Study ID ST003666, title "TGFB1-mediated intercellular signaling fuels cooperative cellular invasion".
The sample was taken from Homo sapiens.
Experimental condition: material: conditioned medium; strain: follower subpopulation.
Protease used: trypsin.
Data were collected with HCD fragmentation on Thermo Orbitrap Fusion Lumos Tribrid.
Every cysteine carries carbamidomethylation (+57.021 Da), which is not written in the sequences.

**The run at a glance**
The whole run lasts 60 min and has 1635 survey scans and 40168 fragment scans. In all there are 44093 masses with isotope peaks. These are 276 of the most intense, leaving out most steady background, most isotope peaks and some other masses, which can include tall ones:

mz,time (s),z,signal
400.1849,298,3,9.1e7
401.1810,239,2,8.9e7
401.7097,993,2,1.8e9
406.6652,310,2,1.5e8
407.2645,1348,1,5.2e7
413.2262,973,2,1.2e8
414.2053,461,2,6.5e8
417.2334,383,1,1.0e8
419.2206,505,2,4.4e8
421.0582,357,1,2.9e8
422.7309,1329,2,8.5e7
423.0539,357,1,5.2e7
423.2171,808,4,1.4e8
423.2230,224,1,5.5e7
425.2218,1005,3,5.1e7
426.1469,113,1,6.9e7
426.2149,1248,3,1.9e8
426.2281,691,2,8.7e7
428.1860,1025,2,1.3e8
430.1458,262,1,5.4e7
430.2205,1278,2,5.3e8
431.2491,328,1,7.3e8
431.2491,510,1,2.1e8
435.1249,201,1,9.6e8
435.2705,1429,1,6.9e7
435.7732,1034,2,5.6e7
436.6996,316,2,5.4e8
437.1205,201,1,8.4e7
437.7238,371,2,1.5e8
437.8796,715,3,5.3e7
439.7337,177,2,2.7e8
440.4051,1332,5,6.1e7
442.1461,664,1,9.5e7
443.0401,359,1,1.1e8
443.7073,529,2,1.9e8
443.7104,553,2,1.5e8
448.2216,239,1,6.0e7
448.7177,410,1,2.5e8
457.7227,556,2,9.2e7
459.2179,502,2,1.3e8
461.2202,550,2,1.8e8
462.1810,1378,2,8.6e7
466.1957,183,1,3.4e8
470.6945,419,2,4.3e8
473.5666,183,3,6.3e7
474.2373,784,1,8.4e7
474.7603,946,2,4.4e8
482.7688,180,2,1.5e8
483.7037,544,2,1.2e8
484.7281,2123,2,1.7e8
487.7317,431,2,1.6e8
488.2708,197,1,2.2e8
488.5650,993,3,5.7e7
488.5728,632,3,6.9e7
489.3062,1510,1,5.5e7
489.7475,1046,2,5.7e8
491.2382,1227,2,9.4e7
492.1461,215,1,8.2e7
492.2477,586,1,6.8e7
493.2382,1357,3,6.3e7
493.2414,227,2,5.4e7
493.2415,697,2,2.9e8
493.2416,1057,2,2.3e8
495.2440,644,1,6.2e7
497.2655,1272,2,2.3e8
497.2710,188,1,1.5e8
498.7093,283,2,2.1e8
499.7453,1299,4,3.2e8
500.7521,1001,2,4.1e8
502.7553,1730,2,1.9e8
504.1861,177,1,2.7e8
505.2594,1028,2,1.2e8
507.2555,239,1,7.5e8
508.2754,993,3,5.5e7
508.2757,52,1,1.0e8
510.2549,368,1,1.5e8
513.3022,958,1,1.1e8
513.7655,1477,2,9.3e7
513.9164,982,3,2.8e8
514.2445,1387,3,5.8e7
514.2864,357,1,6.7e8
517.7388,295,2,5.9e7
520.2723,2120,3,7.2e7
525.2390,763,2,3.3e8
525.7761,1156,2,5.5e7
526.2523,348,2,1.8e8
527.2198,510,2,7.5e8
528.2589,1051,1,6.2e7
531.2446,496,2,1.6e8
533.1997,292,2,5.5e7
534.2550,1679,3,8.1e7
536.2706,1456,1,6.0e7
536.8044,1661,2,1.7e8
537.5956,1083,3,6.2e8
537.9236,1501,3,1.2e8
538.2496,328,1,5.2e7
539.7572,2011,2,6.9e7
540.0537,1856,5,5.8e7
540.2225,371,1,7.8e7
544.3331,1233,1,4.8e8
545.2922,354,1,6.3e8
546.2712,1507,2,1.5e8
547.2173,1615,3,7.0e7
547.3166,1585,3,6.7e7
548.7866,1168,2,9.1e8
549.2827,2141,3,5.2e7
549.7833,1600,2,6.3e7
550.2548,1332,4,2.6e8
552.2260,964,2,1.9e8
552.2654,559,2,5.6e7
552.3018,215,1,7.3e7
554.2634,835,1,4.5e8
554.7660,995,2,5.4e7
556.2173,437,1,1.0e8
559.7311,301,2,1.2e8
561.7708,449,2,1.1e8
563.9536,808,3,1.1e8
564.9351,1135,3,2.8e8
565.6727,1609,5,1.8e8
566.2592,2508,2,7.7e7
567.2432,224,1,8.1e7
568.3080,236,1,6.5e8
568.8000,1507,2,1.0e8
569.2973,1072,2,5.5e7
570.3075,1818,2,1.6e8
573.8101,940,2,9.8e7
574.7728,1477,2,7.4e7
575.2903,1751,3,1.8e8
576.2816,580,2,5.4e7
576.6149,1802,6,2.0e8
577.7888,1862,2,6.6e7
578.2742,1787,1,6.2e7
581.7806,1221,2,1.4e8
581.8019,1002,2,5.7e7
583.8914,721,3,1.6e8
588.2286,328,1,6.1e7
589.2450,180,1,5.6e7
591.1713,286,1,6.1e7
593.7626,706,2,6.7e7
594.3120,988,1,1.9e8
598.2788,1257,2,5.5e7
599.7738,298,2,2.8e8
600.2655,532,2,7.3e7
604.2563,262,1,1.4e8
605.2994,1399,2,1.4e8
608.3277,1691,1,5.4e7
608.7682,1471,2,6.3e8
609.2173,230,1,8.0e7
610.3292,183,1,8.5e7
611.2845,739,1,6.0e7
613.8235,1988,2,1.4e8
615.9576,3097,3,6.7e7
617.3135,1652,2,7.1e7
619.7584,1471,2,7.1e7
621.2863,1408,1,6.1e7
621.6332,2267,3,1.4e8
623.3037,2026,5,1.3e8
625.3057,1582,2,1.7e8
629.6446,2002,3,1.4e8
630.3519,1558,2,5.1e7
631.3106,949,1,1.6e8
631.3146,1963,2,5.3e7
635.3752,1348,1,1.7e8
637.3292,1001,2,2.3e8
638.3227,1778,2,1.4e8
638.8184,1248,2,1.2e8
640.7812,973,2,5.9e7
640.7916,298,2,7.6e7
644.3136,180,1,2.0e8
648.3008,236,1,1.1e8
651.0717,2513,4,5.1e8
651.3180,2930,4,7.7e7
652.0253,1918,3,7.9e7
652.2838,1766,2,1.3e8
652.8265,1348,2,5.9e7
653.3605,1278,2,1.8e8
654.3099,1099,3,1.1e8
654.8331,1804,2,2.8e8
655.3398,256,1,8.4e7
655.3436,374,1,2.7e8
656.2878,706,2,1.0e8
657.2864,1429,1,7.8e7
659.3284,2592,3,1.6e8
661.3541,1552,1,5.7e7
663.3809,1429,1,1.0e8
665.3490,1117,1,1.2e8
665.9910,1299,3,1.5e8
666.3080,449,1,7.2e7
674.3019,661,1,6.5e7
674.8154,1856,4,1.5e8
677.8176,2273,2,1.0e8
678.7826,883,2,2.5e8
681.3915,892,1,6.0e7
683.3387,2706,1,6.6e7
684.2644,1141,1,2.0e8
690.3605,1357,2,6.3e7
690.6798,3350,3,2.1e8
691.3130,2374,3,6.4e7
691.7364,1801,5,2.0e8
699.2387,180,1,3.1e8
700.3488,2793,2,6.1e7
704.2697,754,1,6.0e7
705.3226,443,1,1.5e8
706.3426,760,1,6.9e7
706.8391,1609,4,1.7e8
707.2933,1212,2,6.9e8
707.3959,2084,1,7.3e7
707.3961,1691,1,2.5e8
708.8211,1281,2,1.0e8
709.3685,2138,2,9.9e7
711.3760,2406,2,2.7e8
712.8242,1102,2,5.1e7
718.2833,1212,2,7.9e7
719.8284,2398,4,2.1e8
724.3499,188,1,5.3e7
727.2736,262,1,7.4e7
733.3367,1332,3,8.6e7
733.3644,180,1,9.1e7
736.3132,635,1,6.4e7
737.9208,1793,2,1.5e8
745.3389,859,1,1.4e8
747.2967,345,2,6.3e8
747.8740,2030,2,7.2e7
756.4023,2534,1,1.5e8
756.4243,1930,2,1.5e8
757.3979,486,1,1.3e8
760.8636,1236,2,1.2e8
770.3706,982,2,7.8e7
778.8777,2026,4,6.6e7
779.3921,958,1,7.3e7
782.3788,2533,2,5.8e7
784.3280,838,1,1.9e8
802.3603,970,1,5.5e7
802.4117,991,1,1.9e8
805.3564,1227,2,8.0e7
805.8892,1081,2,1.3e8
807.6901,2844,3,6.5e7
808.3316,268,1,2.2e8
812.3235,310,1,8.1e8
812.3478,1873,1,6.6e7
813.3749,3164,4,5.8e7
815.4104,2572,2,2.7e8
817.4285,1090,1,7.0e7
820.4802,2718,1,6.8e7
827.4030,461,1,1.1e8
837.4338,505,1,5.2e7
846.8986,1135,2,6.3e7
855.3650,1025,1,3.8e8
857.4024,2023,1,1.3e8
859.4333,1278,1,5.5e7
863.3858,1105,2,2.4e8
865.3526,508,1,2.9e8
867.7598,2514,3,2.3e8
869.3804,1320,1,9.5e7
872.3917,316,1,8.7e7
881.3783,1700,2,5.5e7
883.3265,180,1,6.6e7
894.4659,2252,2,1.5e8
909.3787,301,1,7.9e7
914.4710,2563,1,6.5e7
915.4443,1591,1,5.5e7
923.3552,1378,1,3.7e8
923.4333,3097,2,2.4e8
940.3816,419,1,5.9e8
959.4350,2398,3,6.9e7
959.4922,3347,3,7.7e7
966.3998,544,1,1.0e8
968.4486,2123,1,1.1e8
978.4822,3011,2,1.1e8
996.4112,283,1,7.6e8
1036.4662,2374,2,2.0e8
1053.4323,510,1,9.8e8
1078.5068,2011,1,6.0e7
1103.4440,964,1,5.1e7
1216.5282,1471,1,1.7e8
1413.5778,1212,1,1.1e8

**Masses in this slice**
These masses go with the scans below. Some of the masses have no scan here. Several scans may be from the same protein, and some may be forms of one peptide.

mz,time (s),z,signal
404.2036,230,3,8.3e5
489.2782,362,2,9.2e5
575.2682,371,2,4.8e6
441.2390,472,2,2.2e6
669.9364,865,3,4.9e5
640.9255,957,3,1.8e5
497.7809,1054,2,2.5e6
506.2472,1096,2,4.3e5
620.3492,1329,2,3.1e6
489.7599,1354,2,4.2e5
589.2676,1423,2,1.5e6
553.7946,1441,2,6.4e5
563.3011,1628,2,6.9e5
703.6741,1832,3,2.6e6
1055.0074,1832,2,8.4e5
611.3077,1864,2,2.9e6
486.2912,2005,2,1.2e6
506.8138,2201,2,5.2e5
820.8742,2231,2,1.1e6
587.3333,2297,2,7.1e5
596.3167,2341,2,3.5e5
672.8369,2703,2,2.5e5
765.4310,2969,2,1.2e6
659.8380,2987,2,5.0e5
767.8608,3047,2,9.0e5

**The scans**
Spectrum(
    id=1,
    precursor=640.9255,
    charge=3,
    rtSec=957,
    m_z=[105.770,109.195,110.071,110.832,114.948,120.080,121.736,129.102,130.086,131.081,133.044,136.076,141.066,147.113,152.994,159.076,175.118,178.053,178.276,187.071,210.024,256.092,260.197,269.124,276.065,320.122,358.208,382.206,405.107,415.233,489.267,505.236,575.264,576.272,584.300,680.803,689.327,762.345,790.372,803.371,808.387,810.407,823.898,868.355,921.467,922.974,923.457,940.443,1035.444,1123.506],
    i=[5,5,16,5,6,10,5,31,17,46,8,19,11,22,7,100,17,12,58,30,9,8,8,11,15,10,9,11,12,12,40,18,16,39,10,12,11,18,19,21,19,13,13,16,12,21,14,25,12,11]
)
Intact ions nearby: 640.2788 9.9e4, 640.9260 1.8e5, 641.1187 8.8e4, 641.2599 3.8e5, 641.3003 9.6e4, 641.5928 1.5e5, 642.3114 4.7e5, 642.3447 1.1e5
Ion assignments:
ion	m/z
imm(H)	110.071
imm(F)	120.080
y1-H2O	129.102
y1-NH3	130.086
y2^2+	131.081
imm(C(cam))	133.044
y1	147.113
a2	159.076
b2	187.071
int. GPN	269.124
int. DGF	320.122
y3	358.208
y4	415.233
y5	575.264
y12^2+	680.803
y7	803.371
y8	940.443
Top hit: DAGDDSTDGFHDICGPNK
Posterior probability: 99%
Lower-ranked matches: none in contention
Protein: Vascular endothelial growth factor C (VEGFC, P49767)

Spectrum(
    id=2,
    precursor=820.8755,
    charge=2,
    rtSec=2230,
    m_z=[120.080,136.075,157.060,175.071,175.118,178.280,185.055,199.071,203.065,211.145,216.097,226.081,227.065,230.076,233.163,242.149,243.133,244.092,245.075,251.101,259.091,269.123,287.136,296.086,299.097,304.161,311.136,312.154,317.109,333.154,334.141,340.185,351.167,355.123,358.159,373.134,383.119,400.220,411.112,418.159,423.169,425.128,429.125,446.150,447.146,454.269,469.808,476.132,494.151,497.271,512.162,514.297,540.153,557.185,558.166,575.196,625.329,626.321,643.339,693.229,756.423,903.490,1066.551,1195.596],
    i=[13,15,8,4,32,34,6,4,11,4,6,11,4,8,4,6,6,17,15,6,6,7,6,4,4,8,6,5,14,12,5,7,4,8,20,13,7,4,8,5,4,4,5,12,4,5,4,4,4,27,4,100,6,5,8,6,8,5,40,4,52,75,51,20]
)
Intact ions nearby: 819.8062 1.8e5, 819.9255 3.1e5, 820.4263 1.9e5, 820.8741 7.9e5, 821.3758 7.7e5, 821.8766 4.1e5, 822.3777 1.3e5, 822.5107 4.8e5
Ion assignments:
ion	m/z
imm(F)	120.080
imm(Y)	136.075
a2	175.071
y1	175.118
b2-H2O	185.055
b2	203.065
int. PL	211.145
int. NE-CO	216.097
int. NE-H2O	226.081
int. DN	230.076
int. IE	243.133
int. NE	244.092
int. EE	259.091
y2-NH3	287.136
b3-H2O	299.097
y2	304.161
int. YF	311.136
b3	317.109
int. IEP	340.185
int. NEE-H2O	355.123
int. NEE	373.134
y3-NH3	400.220
a4	418.159
b4-NH3	429.125
b4	446.150
y4-NH3	497.271
y4	514.297
b5-H2O	557.185
b5-NH3	558.166
b5	575.196
y5-H2O	625.329
y5	643.339
y6	756.423
y7	903.490
y8	1066.551
y9	1195.596
Top hit: SDNEEYFIEPLER
Posterior probability: 99%
Lower-ranked matches: none in contention
Protein: A disintegrin and metalloproteinase with thrombospondin motifs 3 (ADAMTS3, O15072)

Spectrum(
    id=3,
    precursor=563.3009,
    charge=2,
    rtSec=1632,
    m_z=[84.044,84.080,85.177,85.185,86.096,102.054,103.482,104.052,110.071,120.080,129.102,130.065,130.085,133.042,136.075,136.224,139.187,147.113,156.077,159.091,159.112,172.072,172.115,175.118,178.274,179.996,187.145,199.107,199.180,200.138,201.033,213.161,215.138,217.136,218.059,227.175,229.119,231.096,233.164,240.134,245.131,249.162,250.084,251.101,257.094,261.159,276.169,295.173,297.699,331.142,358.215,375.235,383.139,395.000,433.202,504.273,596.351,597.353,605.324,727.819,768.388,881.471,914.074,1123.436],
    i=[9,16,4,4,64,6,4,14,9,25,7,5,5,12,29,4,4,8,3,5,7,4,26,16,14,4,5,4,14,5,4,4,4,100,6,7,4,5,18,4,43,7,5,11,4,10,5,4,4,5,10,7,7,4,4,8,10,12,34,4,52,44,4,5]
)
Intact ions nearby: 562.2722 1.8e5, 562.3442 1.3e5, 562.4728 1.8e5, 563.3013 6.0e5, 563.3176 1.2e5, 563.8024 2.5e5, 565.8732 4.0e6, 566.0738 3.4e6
Ion assignments:
ion	m/z
imm(E-H2O)	84.044
imm(L/I)	86.096
imm(E)	102.054
imm(M)	104.052
imm(Y)	136.075
y1	175.118
int. LL-CO	199.180
a2	217.136
int. LL	227.175
int. EV	229.119
int. TE	231.096
b2	245.131
y2	276.169
b3	358.215
y3	375.235
y4	504.273
y5	605.324
y6	768.388
y7	881.471
Top hit: MLLYTEVTR
Posterior probability: 99%
Lower-ranked matches: none in contention
Protein: Rab GDP dissociation inhibitor beta (GDI2, P50395) (or a close relative)

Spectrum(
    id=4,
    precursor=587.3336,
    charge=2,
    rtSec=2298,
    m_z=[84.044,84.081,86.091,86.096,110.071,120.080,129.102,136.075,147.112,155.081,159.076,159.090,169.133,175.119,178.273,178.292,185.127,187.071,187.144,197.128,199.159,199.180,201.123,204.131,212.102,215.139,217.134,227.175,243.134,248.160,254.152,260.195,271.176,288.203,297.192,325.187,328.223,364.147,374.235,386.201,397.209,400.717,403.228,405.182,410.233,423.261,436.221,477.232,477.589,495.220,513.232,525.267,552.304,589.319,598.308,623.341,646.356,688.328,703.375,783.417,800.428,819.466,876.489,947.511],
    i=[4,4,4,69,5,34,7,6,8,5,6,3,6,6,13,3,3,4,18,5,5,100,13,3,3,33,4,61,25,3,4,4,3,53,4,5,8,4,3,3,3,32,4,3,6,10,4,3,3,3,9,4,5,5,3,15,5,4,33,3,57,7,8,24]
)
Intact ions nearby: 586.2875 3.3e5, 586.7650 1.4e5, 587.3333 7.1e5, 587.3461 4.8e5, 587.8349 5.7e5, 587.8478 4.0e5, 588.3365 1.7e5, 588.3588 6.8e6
Ion assignments:
ion	m/z
imm(L/I)	86.096
imm(F)	120.080
int. PG	155.081
y1	175.119
a2	199.180
int. PGG	212.102
b2	227.175
y2-NH3	271.176
y2	288.203
y3-NH3	386.201
y8^2+	400.717
y3	403.228
int. PGGSVD	513.232
y6	646.356
y7	703.375
y8	800.428
y9	947.511
Top hit: ILFPGGSVDLR
Posterior probability: 99%
Lower-ranked matches: none in contention
Protein: Gamma-glutamyl hydrolase (GGH, Q92820)

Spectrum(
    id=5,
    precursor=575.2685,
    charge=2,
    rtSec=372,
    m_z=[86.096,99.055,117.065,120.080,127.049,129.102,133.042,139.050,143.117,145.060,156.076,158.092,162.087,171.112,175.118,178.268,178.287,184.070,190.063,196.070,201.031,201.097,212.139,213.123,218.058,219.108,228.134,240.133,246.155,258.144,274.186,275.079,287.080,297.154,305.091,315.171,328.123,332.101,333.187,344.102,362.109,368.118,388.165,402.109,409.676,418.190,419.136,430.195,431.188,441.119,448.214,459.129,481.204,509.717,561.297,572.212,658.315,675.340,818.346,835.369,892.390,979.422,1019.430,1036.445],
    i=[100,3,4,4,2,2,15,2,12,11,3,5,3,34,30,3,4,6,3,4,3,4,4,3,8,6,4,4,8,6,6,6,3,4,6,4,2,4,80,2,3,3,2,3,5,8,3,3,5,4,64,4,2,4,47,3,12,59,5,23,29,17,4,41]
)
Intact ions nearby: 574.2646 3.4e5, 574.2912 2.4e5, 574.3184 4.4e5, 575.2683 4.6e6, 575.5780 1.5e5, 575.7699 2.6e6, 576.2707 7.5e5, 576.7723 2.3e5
Ion assignments:
ion	m/z
imm(L/I)	86.096
int. GS-CO	117.065
int. GS-H2O	127.049
imm(C(cam))	133.042
a2	143.117
int. GS	145.060
y1-NH3	158.092
b2	171.112
y1	175.118
int. GC-CO	190.063
int. GC	218.058
int. NL	228.134
b3-H2O	240.133
y2	246.155
b3	258.144
int. CN	275.079
int. SGC-H2O	287.080
b4-H2O	297.154
int. SGC	305.091
int. GCN	332.101
y3	333.187
int. GSGC	362.109
int. CNL	388.165
y7-NH3^2+	409.676
y7^2+	418.190
int. SGCN	419.136
int. NLDS	430.195
y4-NH3	431.188
y4	448.214
y10-H2O^2+	509.717
y5	561.297
b6-NH3	572.212
y6-NH3	658.315
y6	675.340
y7-NH3	818.346
y7	835.369
y8	892.390
y9	979.422
y10	1036.445
Top hit: IGSGCNLDSAR
Posterior probability: 99%
Lower-ranked matches: none in contention
Protein: L-lactate dehydrogenase A chain (LDHA, P00338) (or a close relative)

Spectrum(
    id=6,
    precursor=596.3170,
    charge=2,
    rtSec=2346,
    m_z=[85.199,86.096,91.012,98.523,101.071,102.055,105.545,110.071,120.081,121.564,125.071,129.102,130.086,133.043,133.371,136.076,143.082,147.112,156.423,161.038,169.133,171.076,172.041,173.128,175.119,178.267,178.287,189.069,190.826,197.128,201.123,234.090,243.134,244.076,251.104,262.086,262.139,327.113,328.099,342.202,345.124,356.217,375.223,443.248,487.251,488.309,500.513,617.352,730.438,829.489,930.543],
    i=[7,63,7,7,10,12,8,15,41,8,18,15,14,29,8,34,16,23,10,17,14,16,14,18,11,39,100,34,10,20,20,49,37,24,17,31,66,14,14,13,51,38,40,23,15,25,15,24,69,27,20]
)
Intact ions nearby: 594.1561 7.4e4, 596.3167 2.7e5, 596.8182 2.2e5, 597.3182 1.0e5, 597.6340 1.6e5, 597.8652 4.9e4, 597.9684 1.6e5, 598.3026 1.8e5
Ion assignments:
ion	m/z
imm(L/I)	86.096
imm(E)	102.055
y1-H2O	129.102
y1-NH3	130.086
a1	133.043
y1	147.112
int. TV-CO	173.128
int. TV	201.123
a2	234.090
int. LE	243.134
b2-H2O	244.076
b2	262.086
y2	262.139
int. VLE	342.202
b3-H2O	345.124
int. LEL	356.217
y3	375.223
int. TVLE	443.248
y4	488.309
y5	617.352
y6	730.438
y7	829.489
y8	930.543
Top hit: CTTVLELLDK
Posterior probability: 99%
Lower-ranked matches: none in contention
Protein: 14-3-3 protein theta (YWHAQ, P27348)

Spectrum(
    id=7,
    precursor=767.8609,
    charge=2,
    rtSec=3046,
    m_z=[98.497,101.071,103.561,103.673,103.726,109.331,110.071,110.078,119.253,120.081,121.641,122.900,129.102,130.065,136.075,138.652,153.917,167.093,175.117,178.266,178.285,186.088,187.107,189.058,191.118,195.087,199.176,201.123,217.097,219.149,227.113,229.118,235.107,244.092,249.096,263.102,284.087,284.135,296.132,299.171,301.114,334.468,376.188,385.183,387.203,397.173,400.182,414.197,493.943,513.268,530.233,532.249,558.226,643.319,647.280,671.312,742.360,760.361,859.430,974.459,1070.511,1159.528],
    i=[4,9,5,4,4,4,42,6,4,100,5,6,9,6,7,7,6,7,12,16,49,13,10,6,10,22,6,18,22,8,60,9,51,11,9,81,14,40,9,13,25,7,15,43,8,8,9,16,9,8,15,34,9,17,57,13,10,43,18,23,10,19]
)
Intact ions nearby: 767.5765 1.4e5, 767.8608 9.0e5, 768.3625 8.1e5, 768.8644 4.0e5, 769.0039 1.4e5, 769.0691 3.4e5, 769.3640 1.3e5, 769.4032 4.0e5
Ion assignments:
ion	m/z
imm(Q)	101.071
imm(H)	110.071
imm(F)	120.081
int. GH-CO	167.093
int. GQ	186.088
int. GH	195.087
int. DL-CO	201.123
y2	227.113
int. DL	229.118
a2	235.107
int. QD	244.092
b2	263.102
y3	284.135
int. LGQ	299.171
int. GQD	301.114
b3	376.188
y4	385.183
int. GQDV	400.182
int. DLGQ	414.197
y5	532.249
y6	647.280
y7-H2O	742.360
y7	760.361
y8	859.430
y9	974.459
y11	1159.528
Top hit: FDLGQDVIDFTGHA
Posterior probability: 99%
Lower-ranked matches: none in contention
Protein: Rab GDP dissociation inhibitor beta (GDI2, P50395) (or a close relative)

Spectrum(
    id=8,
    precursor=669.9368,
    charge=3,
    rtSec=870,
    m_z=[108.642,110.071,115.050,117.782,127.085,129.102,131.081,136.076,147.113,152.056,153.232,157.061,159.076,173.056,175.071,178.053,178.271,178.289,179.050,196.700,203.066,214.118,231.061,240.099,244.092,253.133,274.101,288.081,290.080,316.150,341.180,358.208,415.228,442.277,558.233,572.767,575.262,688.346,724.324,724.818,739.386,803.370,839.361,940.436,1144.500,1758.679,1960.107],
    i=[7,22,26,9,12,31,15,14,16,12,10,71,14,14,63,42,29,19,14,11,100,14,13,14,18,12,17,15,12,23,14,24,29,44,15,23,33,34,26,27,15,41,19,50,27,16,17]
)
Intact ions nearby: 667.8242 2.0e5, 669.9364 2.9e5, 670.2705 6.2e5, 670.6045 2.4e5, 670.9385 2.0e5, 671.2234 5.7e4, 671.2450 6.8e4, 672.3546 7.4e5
Compared with scan 1, the neutral mass is about 87.03 Da heavier. Recurring here: that scan's y1, y2^2+, y3, y4, y5, y7 and y8. Shifted by that mass, divided by the ion's charge: that scan's b2 to 274.101 (b3 here), y12^2+ to 724.324 (y13^2+ here).
Ion assignments:
ion	m/z
imm(H)	110.071
y1-H2O	129.102
y2^2+	131.081
y1	147.113
int. GD	173.056
a2	175.071
b2	203.066
int. DD	231.061
int. DAG	244.092
b3	274.101
int. GDD	288.081
y3-NH3	341.180
y3	358.208
y4	415.228
y5-NH3	558.233
y10^2+	572.767
y5	575.262
y6	688.346
y13^2+	724.324
y7	803.370
y15^2+	839.361
y8	940.436
y10	1144.500
Top hit: SDAGDDSTDGFHDICGPNK
Posterior probability: 99%
Lower-ranked matches: none in contention
Protein: Vascular endothelial growth factor C (VEGFC, P49767)

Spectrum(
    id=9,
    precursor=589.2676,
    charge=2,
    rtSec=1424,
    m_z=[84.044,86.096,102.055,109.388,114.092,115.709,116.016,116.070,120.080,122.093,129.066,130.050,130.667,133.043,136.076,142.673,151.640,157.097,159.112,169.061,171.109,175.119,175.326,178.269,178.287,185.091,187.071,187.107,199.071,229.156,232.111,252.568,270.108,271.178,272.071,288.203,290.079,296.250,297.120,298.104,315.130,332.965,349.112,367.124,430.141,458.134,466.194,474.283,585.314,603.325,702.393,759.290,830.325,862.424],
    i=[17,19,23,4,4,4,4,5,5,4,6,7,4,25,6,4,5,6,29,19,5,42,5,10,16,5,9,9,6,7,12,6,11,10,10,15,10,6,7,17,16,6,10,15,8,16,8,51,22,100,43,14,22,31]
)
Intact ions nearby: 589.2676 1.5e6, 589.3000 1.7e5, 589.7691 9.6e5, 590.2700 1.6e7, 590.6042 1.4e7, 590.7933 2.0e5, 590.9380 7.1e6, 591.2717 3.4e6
Ion assignments:
ion	m/z
imm(E-H2O)	84.044
imm(L/I)	86.096
a1	102.055
imm(C(cam))	133.043
b2-H2O	169.061
y1	175.119
b2	187.071
y2-NH3	271.178
int. EC-H2O	272.071
y2	288.203
int. EC	290.079
b3-H2O	298.104
b4-H2O	458.134
y3	474.283
y4-H2O	585.314
y4	603.325
y5	702.393
y6	862.424
Top hit: EGECVEWLR
Posterior probability: 99%
Lower-ranked matches: none in contention
Protein: HLA class I histocompatibility antigen, B alpha chain (HLA-B, P01889)

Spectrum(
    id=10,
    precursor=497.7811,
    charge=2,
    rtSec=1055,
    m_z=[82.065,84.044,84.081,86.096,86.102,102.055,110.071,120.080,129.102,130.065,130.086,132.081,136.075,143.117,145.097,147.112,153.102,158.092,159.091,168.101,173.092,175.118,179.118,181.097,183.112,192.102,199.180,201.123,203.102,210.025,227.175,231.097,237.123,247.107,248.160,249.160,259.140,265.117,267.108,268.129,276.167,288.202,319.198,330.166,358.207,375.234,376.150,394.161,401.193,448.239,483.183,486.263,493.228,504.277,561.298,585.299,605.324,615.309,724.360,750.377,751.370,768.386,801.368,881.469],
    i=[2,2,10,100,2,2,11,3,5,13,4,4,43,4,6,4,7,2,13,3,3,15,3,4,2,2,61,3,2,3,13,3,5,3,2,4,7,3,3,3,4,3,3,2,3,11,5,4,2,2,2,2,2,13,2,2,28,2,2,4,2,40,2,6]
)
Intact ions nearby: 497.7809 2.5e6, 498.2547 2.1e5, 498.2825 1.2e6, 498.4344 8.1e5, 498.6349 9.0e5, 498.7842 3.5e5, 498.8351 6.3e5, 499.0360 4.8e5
Relative to scan 3, the neutral mass is about 131.04 Da lighter. Shared peaks include that scan's y1, y2, y3, y4, y5, y6 and y7. Shifted by that mass: scan 3's b3 to 227.175 (b2 here).
Ion assignments:
ion	m/z
imm(E-H2O)	84.044
imm(L/I)	86.096
imm(E)	102.055
imm(Y)	136.075
y1-NH3	158.092
y1	175.118
int. VT-H2O	183.112
a2	199.180
int. VT	201.123
int. TE-CO	203.102
b2	227.175
int. TE	231.097
int. YT-CO	237.123
int. YT-H2O	247.107
y2-NH3	259.140
int. YT	265.117
y2	276.167
int. TEV	330.166
y3-NH3	358.207
y3	375.234
int. YTE-H2O	376.150
int. YTE	394.161
y4-H2O	486.263
int. YTEV	493.228
y4	504.277
y5	605.324
y6-H2O	750.377
y6	768.386
y7	881.469
Top hit: LLYTEVTR
Posterior probability: 99%
Lower-ranked matches: none in contention
Protein: Rab GDP dissociation inhibitor beta (GDI2, P50395) (or a close relative)

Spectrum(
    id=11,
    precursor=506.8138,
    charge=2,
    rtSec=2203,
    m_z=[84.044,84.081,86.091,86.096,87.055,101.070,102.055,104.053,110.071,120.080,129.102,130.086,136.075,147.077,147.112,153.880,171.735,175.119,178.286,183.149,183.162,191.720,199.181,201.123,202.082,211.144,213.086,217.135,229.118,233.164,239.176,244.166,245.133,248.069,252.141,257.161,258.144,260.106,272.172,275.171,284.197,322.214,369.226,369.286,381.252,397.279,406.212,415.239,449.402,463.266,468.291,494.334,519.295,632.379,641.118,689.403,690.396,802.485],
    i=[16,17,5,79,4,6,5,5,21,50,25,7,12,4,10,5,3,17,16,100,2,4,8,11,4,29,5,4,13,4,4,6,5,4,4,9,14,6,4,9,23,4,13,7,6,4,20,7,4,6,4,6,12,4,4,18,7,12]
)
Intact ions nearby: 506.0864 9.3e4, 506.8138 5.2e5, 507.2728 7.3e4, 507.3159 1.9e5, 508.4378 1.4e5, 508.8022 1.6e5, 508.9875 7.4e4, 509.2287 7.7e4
Ion assignments:
ion	m/z
imm(Q-NH3)	84.044
imm(K-NH3)	84.081
imm(L/I)	86.096
imm(Q)	101.070
imm(M)	104.053
y1-H2O	129.102
y1-NH3	130.086
y1	147.112
a2	183.149
b2	211.144
int. LM-CO	217.135
int. LM	245.133
y2-H2O	257.161
y2-NH3	258.144
int. MQ	260.106
y2	275.171
int. IIG	284.197
b4	381.252
int. IIGI	397.279
y3	406.212
int. GILM	415.239
b5	494.334
y4	519.295
y5	632.379
y6	689.403
y7	802.485
Top hit: PIIGILMQK
Posterior probability: 99%
Lower-ranked matches: none in contention
Protein: Gamma-glutamyl hydrolase (GGH, Q92820)

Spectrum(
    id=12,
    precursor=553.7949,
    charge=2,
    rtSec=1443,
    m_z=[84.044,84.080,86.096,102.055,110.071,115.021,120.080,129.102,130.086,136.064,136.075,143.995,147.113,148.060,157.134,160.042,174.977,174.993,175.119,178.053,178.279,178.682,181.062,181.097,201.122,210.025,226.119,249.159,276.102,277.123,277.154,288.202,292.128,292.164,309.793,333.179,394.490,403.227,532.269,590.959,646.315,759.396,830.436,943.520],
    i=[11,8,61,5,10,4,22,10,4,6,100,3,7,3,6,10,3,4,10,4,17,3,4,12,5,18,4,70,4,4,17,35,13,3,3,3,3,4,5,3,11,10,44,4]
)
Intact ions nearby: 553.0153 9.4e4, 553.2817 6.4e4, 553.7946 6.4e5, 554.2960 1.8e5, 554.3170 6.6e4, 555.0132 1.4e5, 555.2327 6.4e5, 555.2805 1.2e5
Ion assignments:
ion	m/z
imm(E-H2O)	84.044
imm(L/I)	86.096
imm(E)	102.055
imm(Y)	136.075
y1	175.119
a2	249.159
b2	277.154
y2	288.202
y3	403.227
y4	532.269
y5	646.315
y6	759.396
y7	830.436
y8	943.520
Top hit: YIALNEDLR
Posterior probability: 85%
Lower-ranked matches: YLALNEDLR, probability 10%
The sequence fits with Ile and with Leu.
Protein: HLA class I histocompatibility antigen, B alpha chain (HLA-B, P01889) (or a close relative)

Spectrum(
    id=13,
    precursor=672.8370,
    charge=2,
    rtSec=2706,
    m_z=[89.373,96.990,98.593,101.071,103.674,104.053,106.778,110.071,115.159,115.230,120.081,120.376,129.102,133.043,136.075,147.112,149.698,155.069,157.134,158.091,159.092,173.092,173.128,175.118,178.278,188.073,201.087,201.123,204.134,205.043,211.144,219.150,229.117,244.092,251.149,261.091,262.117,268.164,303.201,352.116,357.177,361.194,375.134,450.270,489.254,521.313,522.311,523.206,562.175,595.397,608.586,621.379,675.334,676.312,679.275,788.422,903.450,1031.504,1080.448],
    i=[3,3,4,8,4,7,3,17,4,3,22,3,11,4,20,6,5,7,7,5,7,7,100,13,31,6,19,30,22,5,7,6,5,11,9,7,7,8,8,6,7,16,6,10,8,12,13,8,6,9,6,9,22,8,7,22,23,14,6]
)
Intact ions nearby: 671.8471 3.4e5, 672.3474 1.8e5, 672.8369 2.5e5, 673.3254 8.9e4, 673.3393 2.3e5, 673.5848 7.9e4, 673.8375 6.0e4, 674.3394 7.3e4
Ion assignments:
ion	m/z
imm(Q)	101.071
y1-NH3	158.091
imm(W)	159.092
a2	173.092
y1	175.118
b2	201.087
int. IQD	357.177
y2	361.194
y3	489.254
y4	675.334
y5	788.422
y6	903.450
y7	1031.504
Top hit: EAIQDLWQWR
Posterior probability: 99%
Lower-ranked matches: none in contention
Protein: Nucleophosmin (NPM1, P06748)

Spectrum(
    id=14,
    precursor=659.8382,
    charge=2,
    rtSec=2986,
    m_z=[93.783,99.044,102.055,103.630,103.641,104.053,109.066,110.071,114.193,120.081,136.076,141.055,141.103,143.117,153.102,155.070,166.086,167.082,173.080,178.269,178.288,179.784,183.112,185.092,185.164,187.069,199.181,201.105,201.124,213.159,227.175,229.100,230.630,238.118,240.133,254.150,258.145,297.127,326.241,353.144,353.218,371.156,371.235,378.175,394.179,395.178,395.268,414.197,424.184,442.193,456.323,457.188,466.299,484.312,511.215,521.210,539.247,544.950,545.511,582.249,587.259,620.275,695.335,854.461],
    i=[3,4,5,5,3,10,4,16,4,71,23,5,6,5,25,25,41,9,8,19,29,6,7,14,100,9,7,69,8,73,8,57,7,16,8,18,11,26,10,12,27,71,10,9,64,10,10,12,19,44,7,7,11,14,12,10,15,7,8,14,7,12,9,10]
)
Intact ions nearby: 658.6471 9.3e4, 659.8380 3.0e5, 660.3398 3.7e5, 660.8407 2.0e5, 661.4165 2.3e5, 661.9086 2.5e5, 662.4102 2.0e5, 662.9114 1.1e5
Ion assignments: no assignments
Top hit: not identified

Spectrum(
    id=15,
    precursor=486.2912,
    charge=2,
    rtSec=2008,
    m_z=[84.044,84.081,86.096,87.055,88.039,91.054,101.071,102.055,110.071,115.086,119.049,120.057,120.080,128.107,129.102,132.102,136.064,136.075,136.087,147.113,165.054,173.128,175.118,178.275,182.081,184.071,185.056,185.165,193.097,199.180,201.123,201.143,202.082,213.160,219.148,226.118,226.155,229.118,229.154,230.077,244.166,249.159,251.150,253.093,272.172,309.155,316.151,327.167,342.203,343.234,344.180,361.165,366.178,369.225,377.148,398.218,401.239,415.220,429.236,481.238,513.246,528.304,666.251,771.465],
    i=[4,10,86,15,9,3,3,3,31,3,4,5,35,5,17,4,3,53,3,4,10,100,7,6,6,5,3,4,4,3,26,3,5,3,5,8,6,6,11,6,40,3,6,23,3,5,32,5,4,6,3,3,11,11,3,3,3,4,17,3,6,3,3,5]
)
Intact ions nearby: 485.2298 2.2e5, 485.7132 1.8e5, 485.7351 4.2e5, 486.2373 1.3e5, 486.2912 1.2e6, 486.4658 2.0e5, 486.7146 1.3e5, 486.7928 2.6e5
Ion assignments:
ion	m/z
imm(K-NH3)	84.081
imm(L/I)	86.096
imm(D)	88.039
y1-H2O	129.102
y1	147.113
a2	173.128
b2	201.123
y2-H2O	226.155
y2	244.166
int. ISD	316.151
int. DLL	342.203
y3	343.234
int. ISDL	429.236
y7	771.465
Top hit: SISDLLVPK
Posterior probability: 35%
Lower-ranked matches: none in contention
Protein: Rab GDP dissociation inhibitor beta (GDI2, P50395), if the peptide is right

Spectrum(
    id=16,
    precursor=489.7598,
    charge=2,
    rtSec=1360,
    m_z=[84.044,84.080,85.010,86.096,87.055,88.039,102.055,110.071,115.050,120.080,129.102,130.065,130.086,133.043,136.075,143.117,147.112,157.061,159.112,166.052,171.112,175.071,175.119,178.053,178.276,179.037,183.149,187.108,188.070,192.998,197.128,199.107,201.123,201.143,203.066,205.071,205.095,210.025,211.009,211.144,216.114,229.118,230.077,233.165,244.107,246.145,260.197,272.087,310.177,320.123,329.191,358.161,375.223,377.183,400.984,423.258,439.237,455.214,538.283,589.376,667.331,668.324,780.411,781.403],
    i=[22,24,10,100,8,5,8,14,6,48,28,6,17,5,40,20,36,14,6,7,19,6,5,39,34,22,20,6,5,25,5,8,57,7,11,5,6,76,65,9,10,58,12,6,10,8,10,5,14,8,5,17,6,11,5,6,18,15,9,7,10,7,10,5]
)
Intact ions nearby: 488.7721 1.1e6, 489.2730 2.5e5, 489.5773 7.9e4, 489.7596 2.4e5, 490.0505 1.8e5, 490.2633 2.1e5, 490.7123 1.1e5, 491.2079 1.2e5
Ion assignments:
ion	m/z
imm(E-H2O)	84.044
imm(K-NH3)	84.080
imm(L/I)	86.096
imm(D)	88.039
imm(E)	102.055
y1-H2O	129.102
y1-NH3	130.086
imm(Y)	136.075
y1	147.112
a2	171.112
b2	199.107
y2	310.177
int. LED	358.161
y3	423.258
y7^2+	439.237
int. PLED	455.214
y4	538.283
y5	667.331
y6	780.411
Top hit: TPLEDLYK
Posterior probability: 98%
Lower-ranked matches: none in contention
Protein: Rab GDP dissociation inhibitor beta (GDI2, P50395)

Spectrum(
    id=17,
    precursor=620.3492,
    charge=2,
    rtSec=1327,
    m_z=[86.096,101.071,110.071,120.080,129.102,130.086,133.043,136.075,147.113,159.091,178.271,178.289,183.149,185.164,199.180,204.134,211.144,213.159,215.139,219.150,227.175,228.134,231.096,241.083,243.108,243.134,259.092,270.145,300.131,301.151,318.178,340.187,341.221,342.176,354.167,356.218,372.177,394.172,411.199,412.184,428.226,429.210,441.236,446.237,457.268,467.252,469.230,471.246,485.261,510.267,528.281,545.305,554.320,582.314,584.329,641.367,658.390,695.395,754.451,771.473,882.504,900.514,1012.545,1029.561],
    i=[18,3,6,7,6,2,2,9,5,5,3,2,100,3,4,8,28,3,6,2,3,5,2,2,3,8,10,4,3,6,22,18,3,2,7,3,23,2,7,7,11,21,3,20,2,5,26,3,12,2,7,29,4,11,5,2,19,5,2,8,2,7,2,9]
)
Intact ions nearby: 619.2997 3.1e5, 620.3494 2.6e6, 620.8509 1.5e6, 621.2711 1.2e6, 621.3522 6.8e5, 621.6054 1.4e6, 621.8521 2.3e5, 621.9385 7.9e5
Ion assignments:
ion	m/z
imm(L/I)	86.096
imm(Q)	101.071
y1-H2O	129.102
y1-NH3	130.086
y1	147.113
a2	183.149
int. IV-CO	185.164
int. II-CO	199.180
y2	204.134
b2	211.144
int. IV	213.159
int. IE-CO	215.139
int. II	227.175
int. VQ	228.134
int. EE-CO	231.096
int. EE-H2O	241.083
int. QN	243.108
int. IE	243.134
int. EE	259.092
int. QNG	300.131
y3-NH3	301.151
y3	318.178
b3	340.187
int. IVQ	341.221
int. VQN	342.176
int. IEE-H2O	354.167
int. EII	356.218
int. IEE	372.177
y4-H2O	428.226
y4-NH3	429.210
a4	441.236
y4	446.237
b4	469.230
int. IEEI	485.261
y5-NH3	528.281
y5	545.305
a5	554.320
b5	582.314
y6-NH3	641.367
y6	658.390
b6	695.395
y7-NH3	754.451
y7	771.473
y8-H2O	882.504
y8	900.514
y9	1029.561
Top hit: PIEEIIVQNGK
Posterior probability: 99%
Lower-ranked matches: none in contention
Protein: Rab GDP dissociation inhibitor beta (GDI2, P50395)

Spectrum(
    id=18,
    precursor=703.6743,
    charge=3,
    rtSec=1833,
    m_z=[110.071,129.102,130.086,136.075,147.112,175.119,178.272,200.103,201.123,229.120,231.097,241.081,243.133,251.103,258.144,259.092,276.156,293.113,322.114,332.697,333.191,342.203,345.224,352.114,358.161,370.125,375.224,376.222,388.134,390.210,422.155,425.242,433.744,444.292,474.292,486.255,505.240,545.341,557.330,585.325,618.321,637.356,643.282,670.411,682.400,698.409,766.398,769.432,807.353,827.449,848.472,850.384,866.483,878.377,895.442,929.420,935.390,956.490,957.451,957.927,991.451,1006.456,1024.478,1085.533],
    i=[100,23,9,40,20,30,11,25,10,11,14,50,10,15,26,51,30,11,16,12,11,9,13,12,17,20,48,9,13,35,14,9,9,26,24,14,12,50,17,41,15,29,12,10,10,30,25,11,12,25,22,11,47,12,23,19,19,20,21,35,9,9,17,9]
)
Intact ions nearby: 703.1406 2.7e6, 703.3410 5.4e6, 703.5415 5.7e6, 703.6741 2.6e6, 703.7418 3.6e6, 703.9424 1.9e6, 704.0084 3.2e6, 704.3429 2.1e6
Ion assignments:
ion	m/z
y1-H2O	129.102
y1-NH3	130.086
imm(Y)	136.075
y1	147.112
y2-H2O	258.144
y2	276.156
int. EVL	342.203
int. VEE	358.161
int. EEE-H2O	370.125
y3	375.224
int. EEE	388.134
int. EEY	422.155
y4	474.292
b4	486.255
a5	557.330
b5	585.325
y5	637.356
a6	670.411
b6	698.409
y6	766.398
b7	827.449
y7	895.442
b8	956.490
y8	1024.478
b9	1085.533
Top hit: KVEEVLEEEEEEYVVEK
Posterior probability: 99%
Lower-ranked matches: none in contention
Protein: Chromobox protein homolog 1 (CBX1, P83916)

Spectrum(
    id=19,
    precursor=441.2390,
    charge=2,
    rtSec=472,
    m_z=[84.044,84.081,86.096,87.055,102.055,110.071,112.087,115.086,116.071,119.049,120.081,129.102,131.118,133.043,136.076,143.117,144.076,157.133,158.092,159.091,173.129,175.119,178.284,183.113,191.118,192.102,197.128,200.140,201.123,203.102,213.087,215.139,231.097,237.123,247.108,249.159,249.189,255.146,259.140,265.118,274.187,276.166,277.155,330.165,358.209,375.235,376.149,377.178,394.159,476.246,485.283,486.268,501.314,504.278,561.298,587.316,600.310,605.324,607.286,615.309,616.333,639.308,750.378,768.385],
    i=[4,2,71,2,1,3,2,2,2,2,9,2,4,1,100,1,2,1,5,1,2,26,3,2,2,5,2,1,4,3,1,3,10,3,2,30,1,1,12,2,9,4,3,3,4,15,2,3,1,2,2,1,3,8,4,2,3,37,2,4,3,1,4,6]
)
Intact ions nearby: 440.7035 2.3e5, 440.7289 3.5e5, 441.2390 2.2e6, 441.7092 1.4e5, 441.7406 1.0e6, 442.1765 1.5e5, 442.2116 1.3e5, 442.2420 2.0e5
Compared with scan 10, the neutral mass is about 113.08 Da lighter. Shared peaks include scan 10's y1, y2, y3, y4, y5 and y6.
Ion assignments:
ion	m/z
imm(E-H2O)	84.044
imm(L/I)	86.096
imm(E)	102.055
imm(R-NH3)	112.087
imm(Y)	136.076
y1-NH3	158.092
int. VT-CO	173.129
y1	175.119
int. VT-H2O	183.113
int. VT	201.123
int. TE-CO	203.102
int. TE-H2O	213.087
int. TE	231.097
int. YT-CO	237.123
int. YT-H2O	247.108
a2	249.159
int. YT	265.118
y2	276.166
b2	277.155
int. TEV	330.165
y3-NH3	358.209
y3	375.235
int. YTE-H2O	376.149
int. YTE	394.159
y4-H2O	486.268
y4	504.278
y5-H2O	587.316
y5	605.324
y6-H2O	750.378
y6	768.385
Top hit: LYTEVTR
Posterior probability: 99%
Lower-ranked matches: none in contention
Protein: Rab GDP dissociation inhibitor beta (GDI2, P50395) (or a close relative)

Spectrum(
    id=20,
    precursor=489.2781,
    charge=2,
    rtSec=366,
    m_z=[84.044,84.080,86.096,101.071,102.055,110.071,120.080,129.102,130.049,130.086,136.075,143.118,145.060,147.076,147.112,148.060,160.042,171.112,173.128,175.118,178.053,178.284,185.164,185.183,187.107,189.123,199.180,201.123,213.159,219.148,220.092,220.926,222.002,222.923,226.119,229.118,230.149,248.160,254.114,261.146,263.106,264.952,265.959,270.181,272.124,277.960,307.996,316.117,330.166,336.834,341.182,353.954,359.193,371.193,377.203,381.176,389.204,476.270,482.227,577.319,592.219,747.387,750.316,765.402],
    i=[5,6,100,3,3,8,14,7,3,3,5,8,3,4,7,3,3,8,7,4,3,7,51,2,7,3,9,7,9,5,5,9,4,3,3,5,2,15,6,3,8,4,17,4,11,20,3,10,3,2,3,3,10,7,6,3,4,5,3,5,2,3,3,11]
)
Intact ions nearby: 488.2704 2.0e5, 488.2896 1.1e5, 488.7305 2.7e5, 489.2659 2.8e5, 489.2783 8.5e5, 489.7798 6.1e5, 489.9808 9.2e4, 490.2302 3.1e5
Ion assignments:
ion	m/z
imm(E-H2O)	84.044
imm(K-NH3)	84.080
imm(L/I)	86.096
imm(E)	102.055
y1-H2O	129.102
y1-NH3	130.086
y1	147.112
int. TV-CO	173.128
a2	185.164
int. VS	187.107
int. TV	201.123
b2	213.159
int. VE	229.118
y2-H2O	230.149
y2	248.160
int. TVE	330.166
y3-H2O	359.193
y3	377.203
int. VSTT	389.204
y4	476.270
y5	577.319
y7-H2O	747.387
y7	765.402
Top hit: IVSTTVETK
Posterior probability: 99%
Lower-ranked matches: none in contention
Protein: Rab GDP dissociation inhibitor beta (GDI2, P50395)

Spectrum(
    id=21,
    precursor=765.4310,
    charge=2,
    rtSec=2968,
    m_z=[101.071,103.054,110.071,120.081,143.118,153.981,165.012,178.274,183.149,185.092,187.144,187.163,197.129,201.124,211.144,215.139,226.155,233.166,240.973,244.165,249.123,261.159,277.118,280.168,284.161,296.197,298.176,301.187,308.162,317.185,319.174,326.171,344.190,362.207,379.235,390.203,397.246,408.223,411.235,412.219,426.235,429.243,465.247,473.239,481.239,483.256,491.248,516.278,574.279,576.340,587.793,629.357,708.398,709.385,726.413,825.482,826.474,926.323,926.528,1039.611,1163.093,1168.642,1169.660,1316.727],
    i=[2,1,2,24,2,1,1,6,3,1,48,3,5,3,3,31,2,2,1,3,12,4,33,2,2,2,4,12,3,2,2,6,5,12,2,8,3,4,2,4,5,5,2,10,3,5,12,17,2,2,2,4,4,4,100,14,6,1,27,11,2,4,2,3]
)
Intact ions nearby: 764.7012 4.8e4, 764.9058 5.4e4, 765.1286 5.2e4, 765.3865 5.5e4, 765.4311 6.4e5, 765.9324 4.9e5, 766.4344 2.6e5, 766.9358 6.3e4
Ion assignments:
ion	m/z
imm(Q)	101.071
imm(F)	120.081
int. PL-CO	183.149
a2	187.144
b2-H2O	197.129
int. TV	201.124
int. PL	211.144
b2	215.139
y2-H2O	226.155
int. LF-CO	233.166
y2	244.165
int. FE-CO	249.123
int. LF	261.159
int. FE	277.118
int. TVP-H2O	280.168
y3-NH3	284.161
int. TVP	298.176
y3	301.187
b3	362.207
int. LFE	390.203
int. VPLS	397.246
y4-H2O	411.235
y4-NH3	412.219
int. PLSQ	426.235
y4	429.243
b4-H2O	473.239
int. PLSQG	483.256
b4	491.248
y5	516.278
y6	629.357
y7-H2O	708.398
y7-NH3	709.385
y7	726.413
y8	825.482
y9	926.528
y10	1039.611
Top hit: TLFEITVPLSQGPK
Posterior probability: 99%
Lower-ranked matches: none in contention
Protein: Vascular endothelial growth factor C (VEGFC, P49767)

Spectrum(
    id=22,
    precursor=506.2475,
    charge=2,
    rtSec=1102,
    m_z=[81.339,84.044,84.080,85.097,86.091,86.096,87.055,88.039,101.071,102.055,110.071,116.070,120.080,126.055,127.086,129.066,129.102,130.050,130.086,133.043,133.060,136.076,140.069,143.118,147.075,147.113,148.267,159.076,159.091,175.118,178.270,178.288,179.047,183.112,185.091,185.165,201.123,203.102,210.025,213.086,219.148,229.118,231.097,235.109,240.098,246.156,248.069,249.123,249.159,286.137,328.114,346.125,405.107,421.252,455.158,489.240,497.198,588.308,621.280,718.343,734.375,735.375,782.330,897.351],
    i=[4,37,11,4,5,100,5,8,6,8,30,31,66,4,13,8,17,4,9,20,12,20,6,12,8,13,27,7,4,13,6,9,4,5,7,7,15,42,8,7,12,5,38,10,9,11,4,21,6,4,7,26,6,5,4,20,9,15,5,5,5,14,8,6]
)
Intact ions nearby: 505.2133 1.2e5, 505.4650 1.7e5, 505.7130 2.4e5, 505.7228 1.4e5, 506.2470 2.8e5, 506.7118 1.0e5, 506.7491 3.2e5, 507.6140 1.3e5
Ion assignments:
ion	m/z
imm(E-H2O)	84.044
imm(N)	87.055
a1	102.055
imm(F)	120.080
y1	175.118
y2	246.156
a2	249.123
y4	489.240
y5	588.308
y6-NH3	718.343
y6	735.375
Top hit: EFFVNEAR
Posterior probability: 85%
Lower-ranked matches: none in contention
Protein: Gamma-glutamyl hydrolase (GGH, Q92820)

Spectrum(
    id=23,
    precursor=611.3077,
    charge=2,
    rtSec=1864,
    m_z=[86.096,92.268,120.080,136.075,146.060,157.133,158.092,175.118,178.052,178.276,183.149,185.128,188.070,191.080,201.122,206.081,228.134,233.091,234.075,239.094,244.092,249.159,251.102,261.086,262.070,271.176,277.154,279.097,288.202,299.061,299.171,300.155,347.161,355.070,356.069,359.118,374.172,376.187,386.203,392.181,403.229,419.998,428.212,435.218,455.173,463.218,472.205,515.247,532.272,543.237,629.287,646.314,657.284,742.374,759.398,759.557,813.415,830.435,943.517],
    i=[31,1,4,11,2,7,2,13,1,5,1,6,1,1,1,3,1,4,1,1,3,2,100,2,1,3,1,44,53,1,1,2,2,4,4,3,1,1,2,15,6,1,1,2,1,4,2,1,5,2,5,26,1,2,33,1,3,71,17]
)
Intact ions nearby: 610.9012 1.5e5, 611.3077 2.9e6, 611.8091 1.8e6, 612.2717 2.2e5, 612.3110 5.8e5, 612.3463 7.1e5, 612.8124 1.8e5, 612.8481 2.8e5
Against scan 12, the neutral mass is about 115.03 Da heavier. Recurring here: that scan's y1, y2, y3, y4, y5, y6, y7 and y8. Moved by the same mass: scan 12's b2 to 392.181 (b3 here).
Ion assignments:
ion	m/z
imm(L/I)	86.096
imm(Y)	136.075
int. IA-CO	157.133
y1-NH3	158.092
y1	175.118
int. IA	185.128
int. LN	228.134
int. NE	244.092
int. YI-CO	249.159
a2	251.102
b2-H2O	261.086
y2-NH3	271.176
int. YI	277.154
b2	279.097
y2	288.202
int. ALN	299.171
int. NED	359.118
b3-H2O	374.172
y3-NH3	386.203
b3	392.181
y3	403.229
int. ALNE	428.212
b4	463.218
int. LNED	472.205
y4-NH3	515.247
y4	532.272
y5-NH3	629.287
y5	646.314
y6-NH3	742.374
y6	759.398
y7-NH3	813.415
y7	830.435
y8	943.517
Top hit: DYIALNEDLR
Posterior probability: 98%
Lower-ranked matches: none in contention
Protein: HLA class I histocompatibility antigen, B alpha chain (HLA-B, P01889) (or a close relative)

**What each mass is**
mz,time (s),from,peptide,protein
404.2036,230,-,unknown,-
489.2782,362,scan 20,IVSTTVETK,GDI2
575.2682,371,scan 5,IGSGCNLDSAR,LDHA (or a close relative)
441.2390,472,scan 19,LYTEVTR,GDI2 (or a close relative)
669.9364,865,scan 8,SDAGDDSTDGFHDICGPNK,VEGFC
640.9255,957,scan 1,DAGDDSTDGFHDICGPNK,VEGFC
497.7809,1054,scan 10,LLYTEVTR,GDI2 (or a close relative)
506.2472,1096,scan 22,EFFVNEAR,GGH
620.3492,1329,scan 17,PIEEIIVQNGK,GDI2
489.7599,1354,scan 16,TPLEDLYK,GDI2
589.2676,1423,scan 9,EGECVEWLR,HLA-B
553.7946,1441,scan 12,YIALNEDLR,HLA-B (or a close relative)
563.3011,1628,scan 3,MLLYTEVTR,GDI2 (or a close relative)
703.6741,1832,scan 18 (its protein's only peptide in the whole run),KVEEVLEEEEEEYVVEK,CBX1 (rests on one peptide)
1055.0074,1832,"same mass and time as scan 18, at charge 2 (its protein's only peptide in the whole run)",KVEEVLEEEEEEYVVEK,CBX1 (rests on one peptide)
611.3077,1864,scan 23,DYIALNEDLR,HLA-B (or a close relative)
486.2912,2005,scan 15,SISDLLVPK (only a guess),"GDI2, if the peptide is right"
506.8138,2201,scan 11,PIIGILMQK,GGH
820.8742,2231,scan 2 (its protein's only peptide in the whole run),SDNEEYFIEPLER,ADAMTS3 (rests on one peptide)
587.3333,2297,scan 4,ILFPGGSVDLR,GGH
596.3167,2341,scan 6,CTTVLELLDK,YWHAQ
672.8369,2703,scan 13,EAIQDLWQWR,NPM1
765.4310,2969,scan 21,TLFEITVPLSQGPK,VEGFC
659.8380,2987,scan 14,unknown,-
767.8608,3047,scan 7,FDLGQDVIDFTGHA,GDI2 (or a close relative)

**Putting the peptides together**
- Scans 1, 8 and 21: 3 peptides of Vascular endothelial growth factor C (VEGFC, P49767). These scans cover residues 184-197 and 266-284 of its 419 residues.
- Scans 3, 7, 10, 16, 17, 19 and 20: 7 peptides of Rab GDP dissociation inhibitor beta (GDI2, P50395). These scans cover residues 47-54, 90-98, 175-188, 254-264 and 352-360 of its 445 residues. 4 of the peptides could also come from a close relative. Scan 15 may belong here too.
- Scans 4, 11 and 22: 3 peptides of Gamma-glutamyl hydrolase (GGH, Q92820). These scans cover residues 34-42, 93-103 and 273-280 of its 318 residues.
- Scans 9, 12 and 23: 3 peptides of HLA class I histocompatibility antigen, B alpha chain (HLA-B, P01889). These scans cover residues 146-155 and 185-193 of its 362 residues. 2 of the peptides could also come from a close relative.